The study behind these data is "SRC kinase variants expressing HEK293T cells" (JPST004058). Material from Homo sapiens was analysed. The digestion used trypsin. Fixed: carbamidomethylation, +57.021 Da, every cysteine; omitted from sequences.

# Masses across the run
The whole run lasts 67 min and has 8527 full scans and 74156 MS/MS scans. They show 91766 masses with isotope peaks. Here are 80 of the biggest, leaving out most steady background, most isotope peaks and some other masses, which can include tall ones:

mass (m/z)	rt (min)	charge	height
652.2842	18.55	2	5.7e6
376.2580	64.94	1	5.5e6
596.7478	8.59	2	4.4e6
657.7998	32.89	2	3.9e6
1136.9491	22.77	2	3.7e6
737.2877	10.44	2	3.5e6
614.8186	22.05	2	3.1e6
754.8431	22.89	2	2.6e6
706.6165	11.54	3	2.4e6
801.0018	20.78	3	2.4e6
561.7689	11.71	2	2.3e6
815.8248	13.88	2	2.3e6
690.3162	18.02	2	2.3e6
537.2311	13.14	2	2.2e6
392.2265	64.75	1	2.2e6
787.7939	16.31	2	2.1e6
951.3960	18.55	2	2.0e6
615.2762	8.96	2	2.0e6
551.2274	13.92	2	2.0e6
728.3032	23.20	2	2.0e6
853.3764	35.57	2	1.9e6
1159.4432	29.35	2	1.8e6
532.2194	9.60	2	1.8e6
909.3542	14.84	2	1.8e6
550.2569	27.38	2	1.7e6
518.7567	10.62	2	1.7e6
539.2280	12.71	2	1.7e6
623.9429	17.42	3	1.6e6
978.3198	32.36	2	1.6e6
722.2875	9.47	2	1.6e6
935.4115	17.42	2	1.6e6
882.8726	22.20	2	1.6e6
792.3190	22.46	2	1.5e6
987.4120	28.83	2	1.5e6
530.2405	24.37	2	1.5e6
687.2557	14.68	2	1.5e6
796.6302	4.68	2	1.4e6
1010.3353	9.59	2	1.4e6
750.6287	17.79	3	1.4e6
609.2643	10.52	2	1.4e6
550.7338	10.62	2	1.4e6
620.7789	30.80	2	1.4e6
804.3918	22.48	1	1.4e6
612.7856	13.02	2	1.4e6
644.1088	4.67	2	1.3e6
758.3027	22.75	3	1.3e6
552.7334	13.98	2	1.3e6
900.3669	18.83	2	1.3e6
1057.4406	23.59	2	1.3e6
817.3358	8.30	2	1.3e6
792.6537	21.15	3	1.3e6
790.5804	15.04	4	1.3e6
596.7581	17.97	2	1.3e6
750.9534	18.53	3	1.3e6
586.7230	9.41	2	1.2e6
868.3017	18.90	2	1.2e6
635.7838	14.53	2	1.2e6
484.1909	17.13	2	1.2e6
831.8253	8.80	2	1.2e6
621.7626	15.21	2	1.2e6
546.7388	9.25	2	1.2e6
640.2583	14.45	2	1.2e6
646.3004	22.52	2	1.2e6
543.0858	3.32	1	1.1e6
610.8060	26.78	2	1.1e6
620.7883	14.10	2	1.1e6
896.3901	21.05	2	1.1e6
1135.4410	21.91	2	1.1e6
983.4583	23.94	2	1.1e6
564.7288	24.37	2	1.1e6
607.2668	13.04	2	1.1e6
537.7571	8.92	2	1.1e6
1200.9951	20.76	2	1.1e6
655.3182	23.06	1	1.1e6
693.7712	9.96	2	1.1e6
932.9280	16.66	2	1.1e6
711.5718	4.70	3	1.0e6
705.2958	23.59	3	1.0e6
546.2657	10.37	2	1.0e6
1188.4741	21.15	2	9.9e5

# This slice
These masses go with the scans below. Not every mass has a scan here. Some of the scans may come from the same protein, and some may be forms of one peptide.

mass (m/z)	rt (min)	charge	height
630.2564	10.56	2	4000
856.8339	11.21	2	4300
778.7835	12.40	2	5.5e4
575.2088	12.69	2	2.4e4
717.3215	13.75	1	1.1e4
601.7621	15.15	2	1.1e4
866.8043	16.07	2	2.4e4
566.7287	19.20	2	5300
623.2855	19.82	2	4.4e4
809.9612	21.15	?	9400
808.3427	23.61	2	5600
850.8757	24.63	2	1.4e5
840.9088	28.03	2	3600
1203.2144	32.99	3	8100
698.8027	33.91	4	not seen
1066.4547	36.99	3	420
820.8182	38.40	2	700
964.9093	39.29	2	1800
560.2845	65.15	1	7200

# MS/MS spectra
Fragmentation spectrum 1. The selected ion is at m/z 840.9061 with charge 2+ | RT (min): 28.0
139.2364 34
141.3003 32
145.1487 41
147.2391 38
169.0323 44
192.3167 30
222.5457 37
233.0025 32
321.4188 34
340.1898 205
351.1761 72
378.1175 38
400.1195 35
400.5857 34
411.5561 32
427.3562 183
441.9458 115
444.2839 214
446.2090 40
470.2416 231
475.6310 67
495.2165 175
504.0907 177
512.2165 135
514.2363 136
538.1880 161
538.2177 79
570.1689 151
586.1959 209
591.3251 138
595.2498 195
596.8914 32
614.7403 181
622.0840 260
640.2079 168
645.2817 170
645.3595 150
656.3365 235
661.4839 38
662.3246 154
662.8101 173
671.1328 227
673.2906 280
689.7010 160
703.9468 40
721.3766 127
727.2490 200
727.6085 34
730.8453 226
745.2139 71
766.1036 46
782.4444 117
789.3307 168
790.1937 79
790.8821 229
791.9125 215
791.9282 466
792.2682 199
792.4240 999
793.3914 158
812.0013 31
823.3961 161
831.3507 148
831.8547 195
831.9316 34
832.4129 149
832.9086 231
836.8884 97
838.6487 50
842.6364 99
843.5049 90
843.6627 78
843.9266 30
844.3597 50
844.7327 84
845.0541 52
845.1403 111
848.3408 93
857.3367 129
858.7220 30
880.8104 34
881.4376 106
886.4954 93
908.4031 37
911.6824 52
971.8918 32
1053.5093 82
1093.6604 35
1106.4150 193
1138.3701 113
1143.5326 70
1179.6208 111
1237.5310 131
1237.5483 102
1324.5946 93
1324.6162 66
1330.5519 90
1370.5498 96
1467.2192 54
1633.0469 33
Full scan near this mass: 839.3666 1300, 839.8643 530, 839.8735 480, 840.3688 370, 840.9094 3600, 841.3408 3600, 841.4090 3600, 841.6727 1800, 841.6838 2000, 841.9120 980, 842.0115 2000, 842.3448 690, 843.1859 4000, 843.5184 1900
What each peak is: y4 444.2839; y8 886.4954; y12 1324.5946; y12^2 662.8101; b8 908.4031; b11 +EAE 1237.5310; b3-17 340.1898; b9-98^2 470.2416; p-98^2 791.9125
Putative peptide: KIDPSSS(ph)LEAEPLSK, probability 0.30; or KIDPS(ph)SSLEAEPLSK, probability 0.30; or KIDPSS(ph)SLEAEPLSK, probability 0.30
Same sequence; the site is what is uncertain.
Protein: Treslin (TICRR, Q7Z2Z1)

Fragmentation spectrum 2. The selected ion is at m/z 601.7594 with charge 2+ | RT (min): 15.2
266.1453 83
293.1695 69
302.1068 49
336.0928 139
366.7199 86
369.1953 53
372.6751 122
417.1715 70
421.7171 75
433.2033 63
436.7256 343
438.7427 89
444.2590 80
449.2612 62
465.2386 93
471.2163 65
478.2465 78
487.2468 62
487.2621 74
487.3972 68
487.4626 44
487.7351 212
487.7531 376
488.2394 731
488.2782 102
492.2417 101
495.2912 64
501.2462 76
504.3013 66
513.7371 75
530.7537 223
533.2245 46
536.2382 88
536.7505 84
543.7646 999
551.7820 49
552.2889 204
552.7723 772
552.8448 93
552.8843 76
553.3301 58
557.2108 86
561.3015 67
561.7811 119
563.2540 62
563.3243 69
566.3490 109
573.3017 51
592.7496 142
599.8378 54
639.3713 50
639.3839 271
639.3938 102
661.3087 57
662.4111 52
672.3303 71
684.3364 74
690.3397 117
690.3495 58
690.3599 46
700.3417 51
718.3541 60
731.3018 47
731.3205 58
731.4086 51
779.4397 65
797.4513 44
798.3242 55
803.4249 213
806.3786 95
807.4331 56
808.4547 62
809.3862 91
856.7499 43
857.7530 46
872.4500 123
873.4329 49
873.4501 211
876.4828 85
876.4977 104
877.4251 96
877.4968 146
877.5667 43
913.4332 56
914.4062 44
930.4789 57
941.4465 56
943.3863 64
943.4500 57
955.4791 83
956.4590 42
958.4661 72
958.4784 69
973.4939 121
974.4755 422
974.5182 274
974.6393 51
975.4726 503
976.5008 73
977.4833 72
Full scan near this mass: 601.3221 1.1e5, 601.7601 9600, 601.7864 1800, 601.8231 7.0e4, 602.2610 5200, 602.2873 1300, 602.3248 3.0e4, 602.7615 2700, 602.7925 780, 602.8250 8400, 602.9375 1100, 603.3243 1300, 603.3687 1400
What each peak is: y4 561.3015; y5 +E 690.3397; y6 +I 803.4249; y8^2 +TS(ph) 536.2382; b6 798.3242; y5-18 672.3303; y7-98 872.4500; y7-98^2 436.7256; y8-98 973.4939; y8-98^2 487.2468; b6-98 700.3417; p-98^2 552.7723; p-18^2 592.7496
Putative peptide: MTS(ph)IEREEK, probability 0.95
Protein: Nucleosome-remodeling factor subunit BPTF (BPTF, Q12830)

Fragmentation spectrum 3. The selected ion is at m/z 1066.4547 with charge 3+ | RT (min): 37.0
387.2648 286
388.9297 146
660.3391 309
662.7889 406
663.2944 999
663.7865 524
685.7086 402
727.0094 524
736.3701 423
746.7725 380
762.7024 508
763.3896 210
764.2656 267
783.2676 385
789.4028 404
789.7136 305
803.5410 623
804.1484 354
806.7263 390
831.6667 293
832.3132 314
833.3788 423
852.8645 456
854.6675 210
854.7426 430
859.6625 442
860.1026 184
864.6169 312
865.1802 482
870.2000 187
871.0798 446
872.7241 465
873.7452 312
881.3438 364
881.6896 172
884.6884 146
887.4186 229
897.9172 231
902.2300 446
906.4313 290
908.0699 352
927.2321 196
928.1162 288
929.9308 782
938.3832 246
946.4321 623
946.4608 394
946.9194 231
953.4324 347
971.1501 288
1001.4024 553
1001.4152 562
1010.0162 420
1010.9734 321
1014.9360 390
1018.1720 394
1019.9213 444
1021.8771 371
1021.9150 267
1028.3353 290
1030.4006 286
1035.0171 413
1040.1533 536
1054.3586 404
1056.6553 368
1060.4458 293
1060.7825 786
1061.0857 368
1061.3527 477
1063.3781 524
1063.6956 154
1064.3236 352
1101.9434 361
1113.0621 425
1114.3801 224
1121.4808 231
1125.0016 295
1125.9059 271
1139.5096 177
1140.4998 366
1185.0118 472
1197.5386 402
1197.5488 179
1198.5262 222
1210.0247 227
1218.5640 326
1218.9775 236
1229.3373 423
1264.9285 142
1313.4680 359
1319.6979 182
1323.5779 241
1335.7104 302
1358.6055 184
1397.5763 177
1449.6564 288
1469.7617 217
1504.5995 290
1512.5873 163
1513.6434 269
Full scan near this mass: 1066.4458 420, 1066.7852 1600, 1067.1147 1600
What each peak is: y3 +VLR 387.2648; y7 763.3896; y10 +CSE 1139.5096; y12^2 +QG 662.7889; y15^2 +DLI 833.3788; y16^2 +E 897.9172; y17^2 +P 946.4321; y20^2 +NDQ 1125.0016; b6 764.2656; b9 +ANN 1063.3781; y10-18 1121.4808; y25-18^2 1397.5763; p-18^3 1060.4458; p-17^3 1060.7825
Putative peptide: QEQS(ph)PNANNDQPEDLIQGCSESDSSVLR, probability 0.90
Protein: Nucleosome-remodeling factor subunit BPTF (BPTF, Q12830)

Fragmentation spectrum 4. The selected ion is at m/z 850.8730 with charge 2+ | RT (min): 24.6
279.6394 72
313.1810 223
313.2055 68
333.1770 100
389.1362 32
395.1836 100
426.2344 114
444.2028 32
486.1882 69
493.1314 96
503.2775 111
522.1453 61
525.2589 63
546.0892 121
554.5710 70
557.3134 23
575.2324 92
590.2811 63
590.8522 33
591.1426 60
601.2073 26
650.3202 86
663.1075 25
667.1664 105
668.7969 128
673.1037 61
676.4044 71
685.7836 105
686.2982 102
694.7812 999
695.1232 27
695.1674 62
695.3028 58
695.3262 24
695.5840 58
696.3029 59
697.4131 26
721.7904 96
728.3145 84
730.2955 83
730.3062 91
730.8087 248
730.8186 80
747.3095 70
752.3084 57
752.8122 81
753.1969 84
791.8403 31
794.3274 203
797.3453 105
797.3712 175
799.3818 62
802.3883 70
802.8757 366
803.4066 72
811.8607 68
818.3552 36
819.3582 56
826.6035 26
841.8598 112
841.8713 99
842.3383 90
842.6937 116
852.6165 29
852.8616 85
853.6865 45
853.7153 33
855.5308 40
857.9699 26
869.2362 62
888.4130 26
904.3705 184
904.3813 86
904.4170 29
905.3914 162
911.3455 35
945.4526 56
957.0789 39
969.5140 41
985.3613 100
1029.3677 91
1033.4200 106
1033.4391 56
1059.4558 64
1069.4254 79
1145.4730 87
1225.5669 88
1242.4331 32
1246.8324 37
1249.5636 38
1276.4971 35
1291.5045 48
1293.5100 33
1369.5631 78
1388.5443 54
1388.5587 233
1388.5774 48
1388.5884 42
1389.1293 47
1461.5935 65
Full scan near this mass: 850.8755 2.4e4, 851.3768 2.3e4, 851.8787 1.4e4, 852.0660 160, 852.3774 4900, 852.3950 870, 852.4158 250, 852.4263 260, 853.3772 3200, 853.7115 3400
What each peak is: y3 +GEK 333.1770; y5 +VA 503.2775; y8 +SAY(ph) 904.3813; y9 +E 1033.4200; y11 +EE 1291.5045; y12 +P 1388.5587; y12^2 694.7812; y13^2 +A 730.3062; y15^2 +GA 794.3274; b4 313.1810; b8 797.3712; y6-18 728.3145; y12-18^2 685.7836; y13-17^2 721.7904; b7-18 650.3202; p-18^2 841.8713
Putative peptide: LGAAPEEESAY(ph)VAGEK, probability 0.90; or LGAAPEEES(ph)AYVAGEK, probability 0.10
Same sequence; the site is what is uncertain.
Protein: NSFL1 cofactor p47 (NSFL1C, Q9UNZ2)

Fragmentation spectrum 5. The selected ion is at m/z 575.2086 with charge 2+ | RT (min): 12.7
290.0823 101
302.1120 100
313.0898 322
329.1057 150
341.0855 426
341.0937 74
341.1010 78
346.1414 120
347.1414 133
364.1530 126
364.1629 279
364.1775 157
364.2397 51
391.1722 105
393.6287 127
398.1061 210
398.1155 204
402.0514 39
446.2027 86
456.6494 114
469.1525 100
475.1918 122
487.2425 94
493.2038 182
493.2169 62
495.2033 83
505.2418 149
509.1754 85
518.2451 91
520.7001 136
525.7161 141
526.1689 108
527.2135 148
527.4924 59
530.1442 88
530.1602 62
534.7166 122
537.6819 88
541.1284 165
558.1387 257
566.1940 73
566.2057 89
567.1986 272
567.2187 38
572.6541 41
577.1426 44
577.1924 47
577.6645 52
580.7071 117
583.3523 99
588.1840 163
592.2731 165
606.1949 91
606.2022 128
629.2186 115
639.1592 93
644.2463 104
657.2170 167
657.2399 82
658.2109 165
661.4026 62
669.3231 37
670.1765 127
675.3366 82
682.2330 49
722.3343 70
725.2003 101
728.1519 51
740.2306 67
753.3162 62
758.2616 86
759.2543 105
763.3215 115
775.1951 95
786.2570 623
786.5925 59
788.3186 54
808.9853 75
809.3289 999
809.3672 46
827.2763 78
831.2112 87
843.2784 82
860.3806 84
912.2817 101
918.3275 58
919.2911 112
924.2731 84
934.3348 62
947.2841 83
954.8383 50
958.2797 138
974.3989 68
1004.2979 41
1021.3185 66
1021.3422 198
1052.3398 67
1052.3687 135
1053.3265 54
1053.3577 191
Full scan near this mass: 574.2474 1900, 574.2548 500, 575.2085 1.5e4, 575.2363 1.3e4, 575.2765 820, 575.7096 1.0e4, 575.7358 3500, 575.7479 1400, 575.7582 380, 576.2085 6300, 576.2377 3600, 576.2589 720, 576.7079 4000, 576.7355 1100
What each peak is: y3 +CGK 364.1629; y4 +E 493.2038; y5 +V 592.2731; y7 +GC 809.3289; y8 +Y(ph) 1052.3687; b2 +PY(ph) 341.0937; b3 +G 398.1155; b4 +C 558.1387; b5 +V 657.2170; b6 +E 786.2570; y3-17 347.1414; y4-18 475.1918; a2 313.0898; a5 629.2186; a6 758.2616; p-18^2 566.2057
Putative peptide: PY(ph)GCVECGK, probability 0.80; or PY(ph)GCIDCGK, probability 0.20
More than one peptide fits the precursor and some of the fragments.
Protein: Zinc finger protein 24 (ZNF24, P17028), if the peptide is right

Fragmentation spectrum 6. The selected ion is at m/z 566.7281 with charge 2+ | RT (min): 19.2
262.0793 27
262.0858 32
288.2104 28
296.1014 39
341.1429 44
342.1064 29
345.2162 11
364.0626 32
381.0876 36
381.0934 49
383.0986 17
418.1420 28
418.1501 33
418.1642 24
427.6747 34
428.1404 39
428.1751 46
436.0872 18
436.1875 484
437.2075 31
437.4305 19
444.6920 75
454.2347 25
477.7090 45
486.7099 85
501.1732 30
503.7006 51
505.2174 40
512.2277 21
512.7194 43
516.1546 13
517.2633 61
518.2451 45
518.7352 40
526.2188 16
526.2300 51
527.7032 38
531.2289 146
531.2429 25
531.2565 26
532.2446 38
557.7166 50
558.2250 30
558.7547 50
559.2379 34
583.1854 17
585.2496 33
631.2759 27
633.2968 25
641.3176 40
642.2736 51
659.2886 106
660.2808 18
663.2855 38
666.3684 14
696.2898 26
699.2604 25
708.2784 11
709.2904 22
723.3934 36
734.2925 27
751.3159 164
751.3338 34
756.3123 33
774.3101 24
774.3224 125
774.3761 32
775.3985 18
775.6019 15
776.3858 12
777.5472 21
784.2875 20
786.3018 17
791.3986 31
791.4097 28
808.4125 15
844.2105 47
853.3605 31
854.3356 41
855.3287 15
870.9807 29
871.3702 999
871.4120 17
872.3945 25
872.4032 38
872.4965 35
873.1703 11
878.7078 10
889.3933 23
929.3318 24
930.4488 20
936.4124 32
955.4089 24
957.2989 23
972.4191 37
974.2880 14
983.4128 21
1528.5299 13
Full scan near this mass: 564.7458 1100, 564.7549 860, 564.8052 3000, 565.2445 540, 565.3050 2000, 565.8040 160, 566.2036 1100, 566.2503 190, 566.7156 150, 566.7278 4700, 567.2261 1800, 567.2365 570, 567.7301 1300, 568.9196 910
What each peak is: y2 +Y(ph)R 418.1501; y3 +L 531.2289; y4 +Q 659.2886; y5 +D 774.3224; y6 +P 871.3702; y6^2 436.1875; y7 +T 972.4191; y7^2 486.7099; b2 +CT 262.0858; y4-17 642.2736; y5-18 756.3123; y6-18 853.3605; y6-17 854.3356; y6-17^2 427.6747; y7-17 955.4089; y7-18^2 477.7090; p-18^2 557.7166; p-17^2 558.2250; int PDQ 341.1429
Putative peptide: CTPDQLY(ph)R, probability 0.99
Protein: Elongin-A (ELOA, Q14241)

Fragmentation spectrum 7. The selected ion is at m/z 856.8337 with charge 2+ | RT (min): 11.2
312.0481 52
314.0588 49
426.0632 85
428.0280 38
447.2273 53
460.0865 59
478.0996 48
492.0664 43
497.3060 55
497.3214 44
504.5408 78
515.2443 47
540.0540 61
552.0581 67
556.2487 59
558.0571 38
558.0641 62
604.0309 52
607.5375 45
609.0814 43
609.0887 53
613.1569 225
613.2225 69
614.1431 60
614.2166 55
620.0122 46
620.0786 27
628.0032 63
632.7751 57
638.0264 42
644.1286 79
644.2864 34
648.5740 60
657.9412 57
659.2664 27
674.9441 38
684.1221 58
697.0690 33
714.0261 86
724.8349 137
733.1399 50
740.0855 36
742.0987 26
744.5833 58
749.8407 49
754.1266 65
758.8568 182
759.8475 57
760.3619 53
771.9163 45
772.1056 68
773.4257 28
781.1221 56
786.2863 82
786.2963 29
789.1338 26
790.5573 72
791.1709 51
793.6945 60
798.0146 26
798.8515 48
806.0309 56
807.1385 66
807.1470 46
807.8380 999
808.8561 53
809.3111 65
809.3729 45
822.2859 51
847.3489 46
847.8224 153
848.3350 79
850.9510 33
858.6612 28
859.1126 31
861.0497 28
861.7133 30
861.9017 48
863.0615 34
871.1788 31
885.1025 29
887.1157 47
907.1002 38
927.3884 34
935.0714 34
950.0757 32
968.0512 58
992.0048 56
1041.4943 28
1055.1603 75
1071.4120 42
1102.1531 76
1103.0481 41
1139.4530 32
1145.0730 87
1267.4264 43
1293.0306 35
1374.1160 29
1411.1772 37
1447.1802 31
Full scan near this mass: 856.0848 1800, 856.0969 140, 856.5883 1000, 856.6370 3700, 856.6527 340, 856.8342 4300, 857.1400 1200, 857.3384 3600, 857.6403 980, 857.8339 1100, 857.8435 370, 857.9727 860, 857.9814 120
What each peak is: y5 613.2225; y8 +GKE 927.3884; y10 +PD 1139.4530; b6 786.2863; b10 1267.4264; y5-98 515.2443; y6-98 644.2864; y10-98 1041.4943; p-98^2 807.8380; p-18^2 847.8224; p-17^2 848.3350
Putative peptide: RSY(ph)SPDGKES(ph)PSDK, probability 0.40; or RSYS(ph)PDGKES(ph)PSDK, probability 0.25; or RS(ph)YSPDGKES(ph)PSDK, probability 0.10; or RSYS(ph)PDGKESPS(ph)DK, probability 0.05
Same sequence; the site is what is uncertain.
Protein: Matrin-3 (MATR3, P43243), if the peptide is right

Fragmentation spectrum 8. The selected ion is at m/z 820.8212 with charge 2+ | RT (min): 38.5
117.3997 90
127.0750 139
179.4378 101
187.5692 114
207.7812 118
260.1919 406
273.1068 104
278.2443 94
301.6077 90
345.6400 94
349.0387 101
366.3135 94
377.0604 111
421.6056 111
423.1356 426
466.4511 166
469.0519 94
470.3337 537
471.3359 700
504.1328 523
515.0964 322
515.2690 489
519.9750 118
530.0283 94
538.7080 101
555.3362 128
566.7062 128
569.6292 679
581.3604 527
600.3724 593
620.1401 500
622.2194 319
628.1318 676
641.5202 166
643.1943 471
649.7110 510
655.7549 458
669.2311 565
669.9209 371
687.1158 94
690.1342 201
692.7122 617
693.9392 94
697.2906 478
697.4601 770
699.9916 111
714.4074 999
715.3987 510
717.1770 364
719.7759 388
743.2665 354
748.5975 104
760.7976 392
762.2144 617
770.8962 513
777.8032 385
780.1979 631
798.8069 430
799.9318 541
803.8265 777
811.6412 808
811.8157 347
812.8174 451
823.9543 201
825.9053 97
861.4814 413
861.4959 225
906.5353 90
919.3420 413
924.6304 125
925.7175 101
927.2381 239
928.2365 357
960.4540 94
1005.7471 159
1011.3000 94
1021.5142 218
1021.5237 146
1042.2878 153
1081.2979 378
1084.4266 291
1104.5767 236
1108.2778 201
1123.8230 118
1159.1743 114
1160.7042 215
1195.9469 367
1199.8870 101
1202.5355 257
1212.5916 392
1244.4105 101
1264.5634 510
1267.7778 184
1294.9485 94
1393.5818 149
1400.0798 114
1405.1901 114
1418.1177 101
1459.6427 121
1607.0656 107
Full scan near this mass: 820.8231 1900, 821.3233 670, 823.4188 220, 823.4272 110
What each peak is: y2 +LK 260.1919; y4 +PL 470.3337; y6 +DE 714.4074; y7 +F 861.4814; y8 +C 1021.5142; y10 +EY(ph) 1393.5818; y10^2 697.2906; b4 620.1401; b6 +CF 927.2381; b7 +D 1042.2878; y5-18 581.3604; p-18^2 811.8157
Putative peptide: SCEY(ph)CFDEPLLK, probability 0.99
Protein: Serine/threonine-protein kinase Chk2 (CHEK2, O96017)

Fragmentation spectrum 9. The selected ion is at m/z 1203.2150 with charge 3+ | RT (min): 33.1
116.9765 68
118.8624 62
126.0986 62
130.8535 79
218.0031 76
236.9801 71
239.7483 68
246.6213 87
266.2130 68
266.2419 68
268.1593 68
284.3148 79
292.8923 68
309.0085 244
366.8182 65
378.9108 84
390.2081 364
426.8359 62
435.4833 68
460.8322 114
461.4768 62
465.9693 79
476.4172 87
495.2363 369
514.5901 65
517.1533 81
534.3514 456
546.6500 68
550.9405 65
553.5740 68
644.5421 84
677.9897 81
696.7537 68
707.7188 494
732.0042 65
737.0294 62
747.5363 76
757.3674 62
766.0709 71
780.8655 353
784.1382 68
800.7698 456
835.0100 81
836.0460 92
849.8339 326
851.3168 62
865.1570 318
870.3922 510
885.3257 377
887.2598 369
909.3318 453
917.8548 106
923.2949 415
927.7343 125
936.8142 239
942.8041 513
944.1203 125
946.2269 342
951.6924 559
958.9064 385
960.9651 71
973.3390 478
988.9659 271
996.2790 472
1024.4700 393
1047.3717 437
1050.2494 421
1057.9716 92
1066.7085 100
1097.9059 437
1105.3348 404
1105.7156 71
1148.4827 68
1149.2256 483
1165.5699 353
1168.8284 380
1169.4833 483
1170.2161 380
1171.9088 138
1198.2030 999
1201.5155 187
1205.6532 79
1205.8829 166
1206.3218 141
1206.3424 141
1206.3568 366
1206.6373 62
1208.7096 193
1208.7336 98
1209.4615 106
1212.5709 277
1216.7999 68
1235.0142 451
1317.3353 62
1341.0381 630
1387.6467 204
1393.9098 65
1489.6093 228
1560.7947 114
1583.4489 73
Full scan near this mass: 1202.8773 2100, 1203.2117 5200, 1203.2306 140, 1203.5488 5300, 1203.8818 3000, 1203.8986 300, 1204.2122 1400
What each peak is: no ion series assigned
Putative peptide: no reliable match

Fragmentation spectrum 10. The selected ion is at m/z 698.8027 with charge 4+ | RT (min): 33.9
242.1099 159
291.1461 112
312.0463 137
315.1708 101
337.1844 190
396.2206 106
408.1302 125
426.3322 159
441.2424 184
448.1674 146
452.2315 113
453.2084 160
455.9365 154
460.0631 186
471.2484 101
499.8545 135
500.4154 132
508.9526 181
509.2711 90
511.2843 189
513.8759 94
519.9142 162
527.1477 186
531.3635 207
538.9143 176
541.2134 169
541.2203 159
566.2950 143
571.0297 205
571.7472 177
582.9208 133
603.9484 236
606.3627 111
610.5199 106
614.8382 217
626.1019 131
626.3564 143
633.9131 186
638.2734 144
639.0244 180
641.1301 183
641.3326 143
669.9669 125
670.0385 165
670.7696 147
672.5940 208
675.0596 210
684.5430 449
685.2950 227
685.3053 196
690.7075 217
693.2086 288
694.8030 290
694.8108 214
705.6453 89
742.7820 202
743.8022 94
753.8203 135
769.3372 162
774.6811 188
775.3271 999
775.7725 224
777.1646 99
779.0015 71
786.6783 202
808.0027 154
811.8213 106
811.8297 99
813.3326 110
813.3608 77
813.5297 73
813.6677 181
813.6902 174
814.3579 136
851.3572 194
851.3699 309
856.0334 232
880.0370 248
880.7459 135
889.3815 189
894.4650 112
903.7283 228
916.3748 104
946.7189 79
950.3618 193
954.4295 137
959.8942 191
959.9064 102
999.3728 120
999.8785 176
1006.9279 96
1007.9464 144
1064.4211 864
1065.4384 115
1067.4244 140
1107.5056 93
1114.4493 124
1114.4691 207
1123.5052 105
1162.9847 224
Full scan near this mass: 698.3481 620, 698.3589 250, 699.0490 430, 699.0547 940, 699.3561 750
What each peak is: y3 +YDR 453.2084; y7 889.3815; y15^2 950.3618; y15^3 633.9131; y17^2 +LD 1064.4211; y19^3 +PV 775.3271; y20^3 +N 813.3326; y22^3 +SL 880.0370; y23^4 +P 684.5430; b3 +GPS 242.1099; b6 +LNP 566.2950; b12^2 694.8030; y16-17^2 999.3728; b4-18 337.1844; b18-18^2 1007.9464; int PSLNP 509.2711; y20^3 isotope 813.6677; y16-17^2 isotope 999.8785
Putative peptide: GPSLNPVLDY(ph)DHGSRSQESGYYDR, probability 0.40; or GPSLNPVLDYDHGSRSQESGY(ph)YDR, probability 0.40; or GPSLNPVLDYDHGSRSQESGYY(ph)DR, probability 0.05
Same sequence; the site is what is uncertain.
Protein: Matrin-3 (MATR3, P43243)

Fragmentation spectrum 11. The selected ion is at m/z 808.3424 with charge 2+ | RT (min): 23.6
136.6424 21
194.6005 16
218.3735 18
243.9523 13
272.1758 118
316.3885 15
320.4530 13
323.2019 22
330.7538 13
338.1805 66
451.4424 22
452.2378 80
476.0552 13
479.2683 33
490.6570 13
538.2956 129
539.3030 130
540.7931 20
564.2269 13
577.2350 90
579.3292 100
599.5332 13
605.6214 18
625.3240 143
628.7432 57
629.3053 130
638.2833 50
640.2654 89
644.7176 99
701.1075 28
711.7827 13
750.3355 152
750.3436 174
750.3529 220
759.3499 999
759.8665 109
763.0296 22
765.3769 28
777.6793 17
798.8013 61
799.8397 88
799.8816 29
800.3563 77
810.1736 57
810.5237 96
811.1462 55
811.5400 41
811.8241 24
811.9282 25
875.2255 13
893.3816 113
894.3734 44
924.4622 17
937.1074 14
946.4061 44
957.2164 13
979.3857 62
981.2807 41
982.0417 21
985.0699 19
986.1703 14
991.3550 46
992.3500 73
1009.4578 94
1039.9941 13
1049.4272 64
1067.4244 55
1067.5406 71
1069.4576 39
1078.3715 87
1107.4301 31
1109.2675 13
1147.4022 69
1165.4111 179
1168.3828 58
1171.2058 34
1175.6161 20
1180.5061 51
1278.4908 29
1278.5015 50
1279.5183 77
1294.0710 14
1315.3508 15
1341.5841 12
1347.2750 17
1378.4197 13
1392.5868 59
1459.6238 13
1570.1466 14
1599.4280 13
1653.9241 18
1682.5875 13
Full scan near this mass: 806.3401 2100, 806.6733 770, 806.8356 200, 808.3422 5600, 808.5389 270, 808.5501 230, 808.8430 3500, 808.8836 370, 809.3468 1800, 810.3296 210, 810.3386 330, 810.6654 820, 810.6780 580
What each peak is: y5 638.2833; y8 +S(ph)DA 991.3550; y9 +S 1078.3715; y10 +S 1165.4111; b3 +SHL 338.1805; b5 +LS 538.2956; b6 +S 625.3240; b10 1107.4301; b12 +GN 1278.5015; y8-98 893.3816; y10-98 1067.4244; y10-18 1147.4022; b10-98 1009.4578; b12-98 1180.5061; p-98^2 759.3499; p-17^2 799.8397
Putative peptide: SHLLSSS(ph)DAEGNYR, probability 0.98
Protein: Nucleosome-remodeling factor subunit BPTF (BPTF, Q12830)

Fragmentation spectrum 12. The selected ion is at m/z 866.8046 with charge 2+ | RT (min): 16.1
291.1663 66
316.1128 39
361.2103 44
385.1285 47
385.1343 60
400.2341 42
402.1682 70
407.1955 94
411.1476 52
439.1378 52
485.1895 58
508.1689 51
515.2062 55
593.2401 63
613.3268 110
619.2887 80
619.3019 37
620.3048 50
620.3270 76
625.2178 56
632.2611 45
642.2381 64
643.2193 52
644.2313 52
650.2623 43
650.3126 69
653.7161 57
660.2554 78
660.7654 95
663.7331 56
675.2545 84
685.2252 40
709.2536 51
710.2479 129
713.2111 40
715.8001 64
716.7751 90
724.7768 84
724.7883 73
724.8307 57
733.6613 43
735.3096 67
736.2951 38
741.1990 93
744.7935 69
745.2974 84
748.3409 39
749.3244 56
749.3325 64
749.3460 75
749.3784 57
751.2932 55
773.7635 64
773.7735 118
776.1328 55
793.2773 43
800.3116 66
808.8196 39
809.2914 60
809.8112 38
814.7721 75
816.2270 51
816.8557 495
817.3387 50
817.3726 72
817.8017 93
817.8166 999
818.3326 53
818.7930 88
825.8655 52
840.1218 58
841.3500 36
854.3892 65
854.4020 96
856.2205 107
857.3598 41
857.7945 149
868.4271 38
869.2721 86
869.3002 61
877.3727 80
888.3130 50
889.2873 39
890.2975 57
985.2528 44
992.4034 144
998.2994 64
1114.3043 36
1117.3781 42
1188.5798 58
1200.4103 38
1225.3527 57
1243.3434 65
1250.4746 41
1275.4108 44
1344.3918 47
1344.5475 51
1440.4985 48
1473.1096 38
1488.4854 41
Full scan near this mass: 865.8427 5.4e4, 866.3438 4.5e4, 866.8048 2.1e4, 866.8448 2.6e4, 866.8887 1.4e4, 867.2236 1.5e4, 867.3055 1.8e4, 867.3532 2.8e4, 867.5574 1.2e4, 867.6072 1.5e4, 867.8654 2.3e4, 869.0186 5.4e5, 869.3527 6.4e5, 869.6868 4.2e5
What each peak is: y3 +DVK 361.2103; y5 +EE 619.2887; y6 +E 748.3409; y7 +E 877.3727; y8 +D 992.4034; y11^2 +ES(ph)E 709.2536; b3 +EDA 316.1128; b6 +ES(ph)E 741.1990; b7 +D 856.2205; b8 +E 985.2528; b9 +E 1114.3043; b10 +E 1243.3434; y11-98^2 660.2554; y13-18^2 793.2773; b6-98 643.2193; b10-18 1225.3527; b13-98 1488.4854; p-98^2 817.8166; p-18^2 857.7945
Putative peptide: EDAES(ph)EDEEEEDVK, probability 0.98
Protein: Nucleophosmin (NPM1, P06748)

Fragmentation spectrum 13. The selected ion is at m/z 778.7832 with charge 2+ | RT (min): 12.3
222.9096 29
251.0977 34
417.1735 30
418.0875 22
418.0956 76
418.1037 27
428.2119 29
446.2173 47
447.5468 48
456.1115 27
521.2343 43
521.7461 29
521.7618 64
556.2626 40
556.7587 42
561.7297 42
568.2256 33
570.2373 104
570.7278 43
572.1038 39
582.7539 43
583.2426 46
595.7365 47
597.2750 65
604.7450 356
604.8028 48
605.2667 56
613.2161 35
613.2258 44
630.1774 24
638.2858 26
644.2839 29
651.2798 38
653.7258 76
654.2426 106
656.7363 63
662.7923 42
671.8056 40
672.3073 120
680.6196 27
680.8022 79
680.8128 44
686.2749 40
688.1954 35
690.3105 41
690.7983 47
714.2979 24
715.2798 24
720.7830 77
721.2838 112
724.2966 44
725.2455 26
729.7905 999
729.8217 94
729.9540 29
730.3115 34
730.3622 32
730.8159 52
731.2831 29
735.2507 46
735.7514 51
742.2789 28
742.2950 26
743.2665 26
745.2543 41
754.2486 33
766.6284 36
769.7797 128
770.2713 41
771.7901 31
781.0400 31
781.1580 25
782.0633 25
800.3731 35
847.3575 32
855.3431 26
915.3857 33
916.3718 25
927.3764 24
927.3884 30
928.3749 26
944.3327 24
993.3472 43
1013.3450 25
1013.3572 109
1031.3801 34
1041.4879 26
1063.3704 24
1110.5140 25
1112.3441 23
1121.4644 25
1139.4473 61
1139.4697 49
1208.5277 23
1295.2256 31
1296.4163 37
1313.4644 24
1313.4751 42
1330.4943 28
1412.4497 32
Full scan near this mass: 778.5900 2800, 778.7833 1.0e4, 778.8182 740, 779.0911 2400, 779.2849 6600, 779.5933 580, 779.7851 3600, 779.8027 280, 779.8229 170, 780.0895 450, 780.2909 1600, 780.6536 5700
What each peak is: y4 446.2173; y5 +S(ph) 613.2258; y6 +E 742.2789; y8 +GK 927.3764; y10 +PD 1139.4697; y10^2 570.2373; y11^2 +S(ph) 653.7258; y12^2 +Y 735.2507; b2 +SY 251.0977; b3 +S(ph) 418.1037; b5 +PD 630.1774; b8 +GKE 944.3327; y4-18 428.2119; y6-98 644.2839; y6-17 725.2455; y10-98 1041.4879; y10-18 1121.4644; y10-98^2 521.2343; y10-17^2 561.7297; y11-98^2 604.7450; y12-98^2 686.2749; b4-98 417.1735; b9-98 1013.3572; b12-98^2 656.7363; p-98^2 729.7905; p-18^2 769.7797; p-17^2 770.2713; y12^2 isotope 735.7514; y8 isotope 928.3749
Putative peptide: SYS(ph)PDGKES(ph)PSDK, probability 0.90; or SYS(ph)PDGKESPS(ph)DK, probability 0.05
Same sequence; the site is what is uncertain.
Protein: Matrin-3 (MATR3, P43243)

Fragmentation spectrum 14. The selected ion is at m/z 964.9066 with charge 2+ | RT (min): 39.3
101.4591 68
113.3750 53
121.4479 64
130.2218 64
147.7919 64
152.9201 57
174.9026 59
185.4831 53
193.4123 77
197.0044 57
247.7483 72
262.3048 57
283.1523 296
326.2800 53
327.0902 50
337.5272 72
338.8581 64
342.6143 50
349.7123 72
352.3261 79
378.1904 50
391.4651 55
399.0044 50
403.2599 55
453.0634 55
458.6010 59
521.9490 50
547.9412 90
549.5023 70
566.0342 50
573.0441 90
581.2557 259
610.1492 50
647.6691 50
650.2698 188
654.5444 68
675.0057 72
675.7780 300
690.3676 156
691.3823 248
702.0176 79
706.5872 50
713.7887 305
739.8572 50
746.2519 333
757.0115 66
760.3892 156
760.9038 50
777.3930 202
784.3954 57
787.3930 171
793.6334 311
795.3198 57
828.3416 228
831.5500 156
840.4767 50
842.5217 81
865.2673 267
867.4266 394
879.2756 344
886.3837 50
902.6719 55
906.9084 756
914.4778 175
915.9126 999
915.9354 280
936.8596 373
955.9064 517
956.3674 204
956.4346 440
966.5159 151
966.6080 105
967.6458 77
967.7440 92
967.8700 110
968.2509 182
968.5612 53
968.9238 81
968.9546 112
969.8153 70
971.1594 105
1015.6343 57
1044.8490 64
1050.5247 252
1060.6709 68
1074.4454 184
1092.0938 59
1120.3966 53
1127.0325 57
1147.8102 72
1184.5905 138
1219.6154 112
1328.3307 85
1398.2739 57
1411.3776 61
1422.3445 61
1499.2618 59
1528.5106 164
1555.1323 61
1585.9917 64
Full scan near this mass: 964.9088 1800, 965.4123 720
What each peak is: y6 690.3676; y7 +S 777.3930; y10 +SSV 1050.5247; b7 879.2756; b3-98 283.1523; b6-98 650.2698; p-98^2 915.9126; p-18^2 955.9064
Putative peptide: RGS(ph)IS(ph)SMSSVSSVLDEK, probability 0.40; or RGS(ph)ISS(ph)MSSVSSVLDEK, probability 0.35; or RGSIS(ph)S(ph)MSSVSSVLDEK, probability 0.15
Same sequence; the site is what is uncertain.
Protein: Rabenosyn-5 (RBSN, Q9H1K0)

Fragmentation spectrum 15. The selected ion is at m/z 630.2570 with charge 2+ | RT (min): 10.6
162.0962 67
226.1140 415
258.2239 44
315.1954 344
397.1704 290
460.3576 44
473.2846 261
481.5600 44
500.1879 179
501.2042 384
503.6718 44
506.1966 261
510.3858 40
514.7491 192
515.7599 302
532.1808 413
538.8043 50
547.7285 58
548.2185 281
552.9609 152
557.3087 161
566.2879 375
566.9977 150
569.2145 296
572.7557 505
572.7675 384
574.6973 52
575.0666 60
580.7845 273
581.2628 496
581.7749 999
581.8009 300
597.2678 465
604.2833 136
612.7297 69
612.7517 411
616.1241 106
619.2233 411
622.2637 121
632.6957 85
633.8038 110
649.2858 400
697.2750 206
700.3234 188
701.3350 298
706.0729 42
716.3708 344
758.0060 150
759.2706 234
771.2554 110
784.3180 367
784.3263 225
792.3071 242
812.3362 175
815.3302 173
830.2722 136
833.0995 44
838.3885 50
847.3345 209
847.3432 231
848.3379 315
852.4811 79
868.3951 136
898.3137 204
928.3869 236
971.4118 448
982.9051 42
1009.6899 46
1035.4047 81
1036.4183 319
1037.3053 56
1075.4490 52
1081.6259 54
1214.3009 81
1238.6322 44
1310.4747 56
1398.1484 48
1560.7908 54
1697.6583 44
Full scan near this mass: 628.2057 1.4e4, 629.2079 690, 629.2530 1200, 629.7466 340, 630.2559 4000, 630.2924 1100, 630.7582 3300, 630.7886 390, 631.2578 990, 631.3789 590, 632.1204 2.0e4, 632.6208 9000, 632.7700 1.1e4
What each peak is: y7 847.3345; y9 +ST 1035.4047; b7 830.2722; p-98^2 581.2628
Putative peptide: SHSTY(ph)SSTPGR, probability 0.90
Protein: Nucleosome-remodeling factor subunit BPTF (BPTF, Q12830)

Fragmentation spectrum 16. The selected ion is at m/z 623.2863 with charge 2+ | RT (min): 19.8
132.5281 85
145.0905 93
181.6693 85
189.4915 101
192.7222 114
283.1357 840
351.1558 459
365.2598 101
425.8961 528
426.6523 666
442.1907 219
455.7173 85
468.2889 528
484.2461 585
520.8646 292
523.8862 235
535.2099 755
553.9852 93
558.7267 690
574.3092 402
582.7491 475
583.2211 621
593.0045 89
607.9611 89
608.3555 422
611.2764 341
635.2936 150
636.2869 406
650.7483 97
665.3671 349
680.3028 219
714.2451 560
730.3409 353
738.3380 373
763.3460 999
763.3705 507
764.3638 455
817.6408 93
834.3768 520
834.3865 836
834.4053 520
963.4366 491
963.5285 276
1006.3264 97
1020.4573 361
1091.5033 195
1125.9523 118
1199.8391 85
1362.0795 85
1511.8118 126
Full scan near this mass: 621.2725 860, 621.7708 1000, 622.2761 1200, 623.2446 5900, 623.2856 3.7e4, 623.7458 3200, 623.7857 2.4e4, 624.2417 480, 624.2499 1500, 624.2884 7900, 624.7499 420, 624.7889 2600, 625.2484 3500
What each peak is: y4 468.2889; y5 +S(ph) 635.2936; y7 +GA 763.3460; y8 +A 834.3865; y9 +E 963.4366; y10 +G 1020.4573; y11 +A 1091.5033; b4 283.1357; b8 611.2764; y6-98 608.3555; y7-98 665.3671; b9-98 680.3028
Putative peptide: GPAGEAGAS(ph)PPVR, probability 0.99
Protein: Beta-2-syntrophin (SNTB2, Q13425)

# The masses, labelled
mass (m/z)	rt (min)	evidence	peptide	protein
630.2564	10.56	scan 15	SHSTY(ph)SSTPGR	BPTF
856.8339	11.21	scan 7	RSY(ph)SPDGKES(ph)PSDK (only a guess)	MATR3, if the peptide is right
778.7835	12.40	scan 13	SYS(ph)PDGKES(ph)PSDK (site uncertain)	MATR3
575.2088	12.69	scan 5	PY(ph)GCVECGK (uncertain)	ZNF24, if the peptide is right
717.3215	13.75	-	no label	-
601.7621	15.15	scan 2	MTS(ph)IEREEK	BPTF
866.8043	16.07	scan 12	EDAES(ph)EDEEEEDVK	NPM1
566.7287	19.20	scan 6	CTPDQLY(ph)R	ELOA
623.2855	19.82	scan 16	GPAGEAGAS(ph)PPVR	SNTB2
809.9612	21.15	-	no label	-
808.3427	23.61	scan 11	SHLLSSS(ph)DAEGNYR	BPTF
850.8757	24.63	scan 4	LGAAPEEESAY(ph)VAGEK (site uncertain)	NSFL1C
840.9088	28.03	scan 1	KIDPSSS(ph)LEAEPLSK (site uncertain)	TICRR
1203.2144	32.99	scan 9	no label	-
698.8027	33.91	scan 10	GPSLNPVLDY(ph)DHGSRSQESGYYDR (site uncertain)	MATR3
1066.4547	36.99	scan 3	QEQS(ph)PNANNDQPEDLIQGCSESDSSVLR	BPTF
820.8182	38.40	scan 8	SCEY(ph)CFDEPLLK	CHEK2
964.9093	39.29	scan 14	RGS(ph)IS(ph)SMSSVSSVLDEK (site uncertain)	RBSN
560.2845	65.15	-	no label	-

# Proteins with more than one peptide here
- Scans 2, 3, 11 and 15: 4 peptides of Nucleosome-remodeling factor subunit BPTF (BPTF, Q12830). These scans cover residues 196-206, 978-986, 1248-1275 and 1611-1624 of its 3046 residues.
- Scans 10 and 13: 2 peptides of Matrin-3 (MATR3, P43243). These scans cover residues 193-216 and 596-608 of its 847 residues. Scan 7 may belong here too.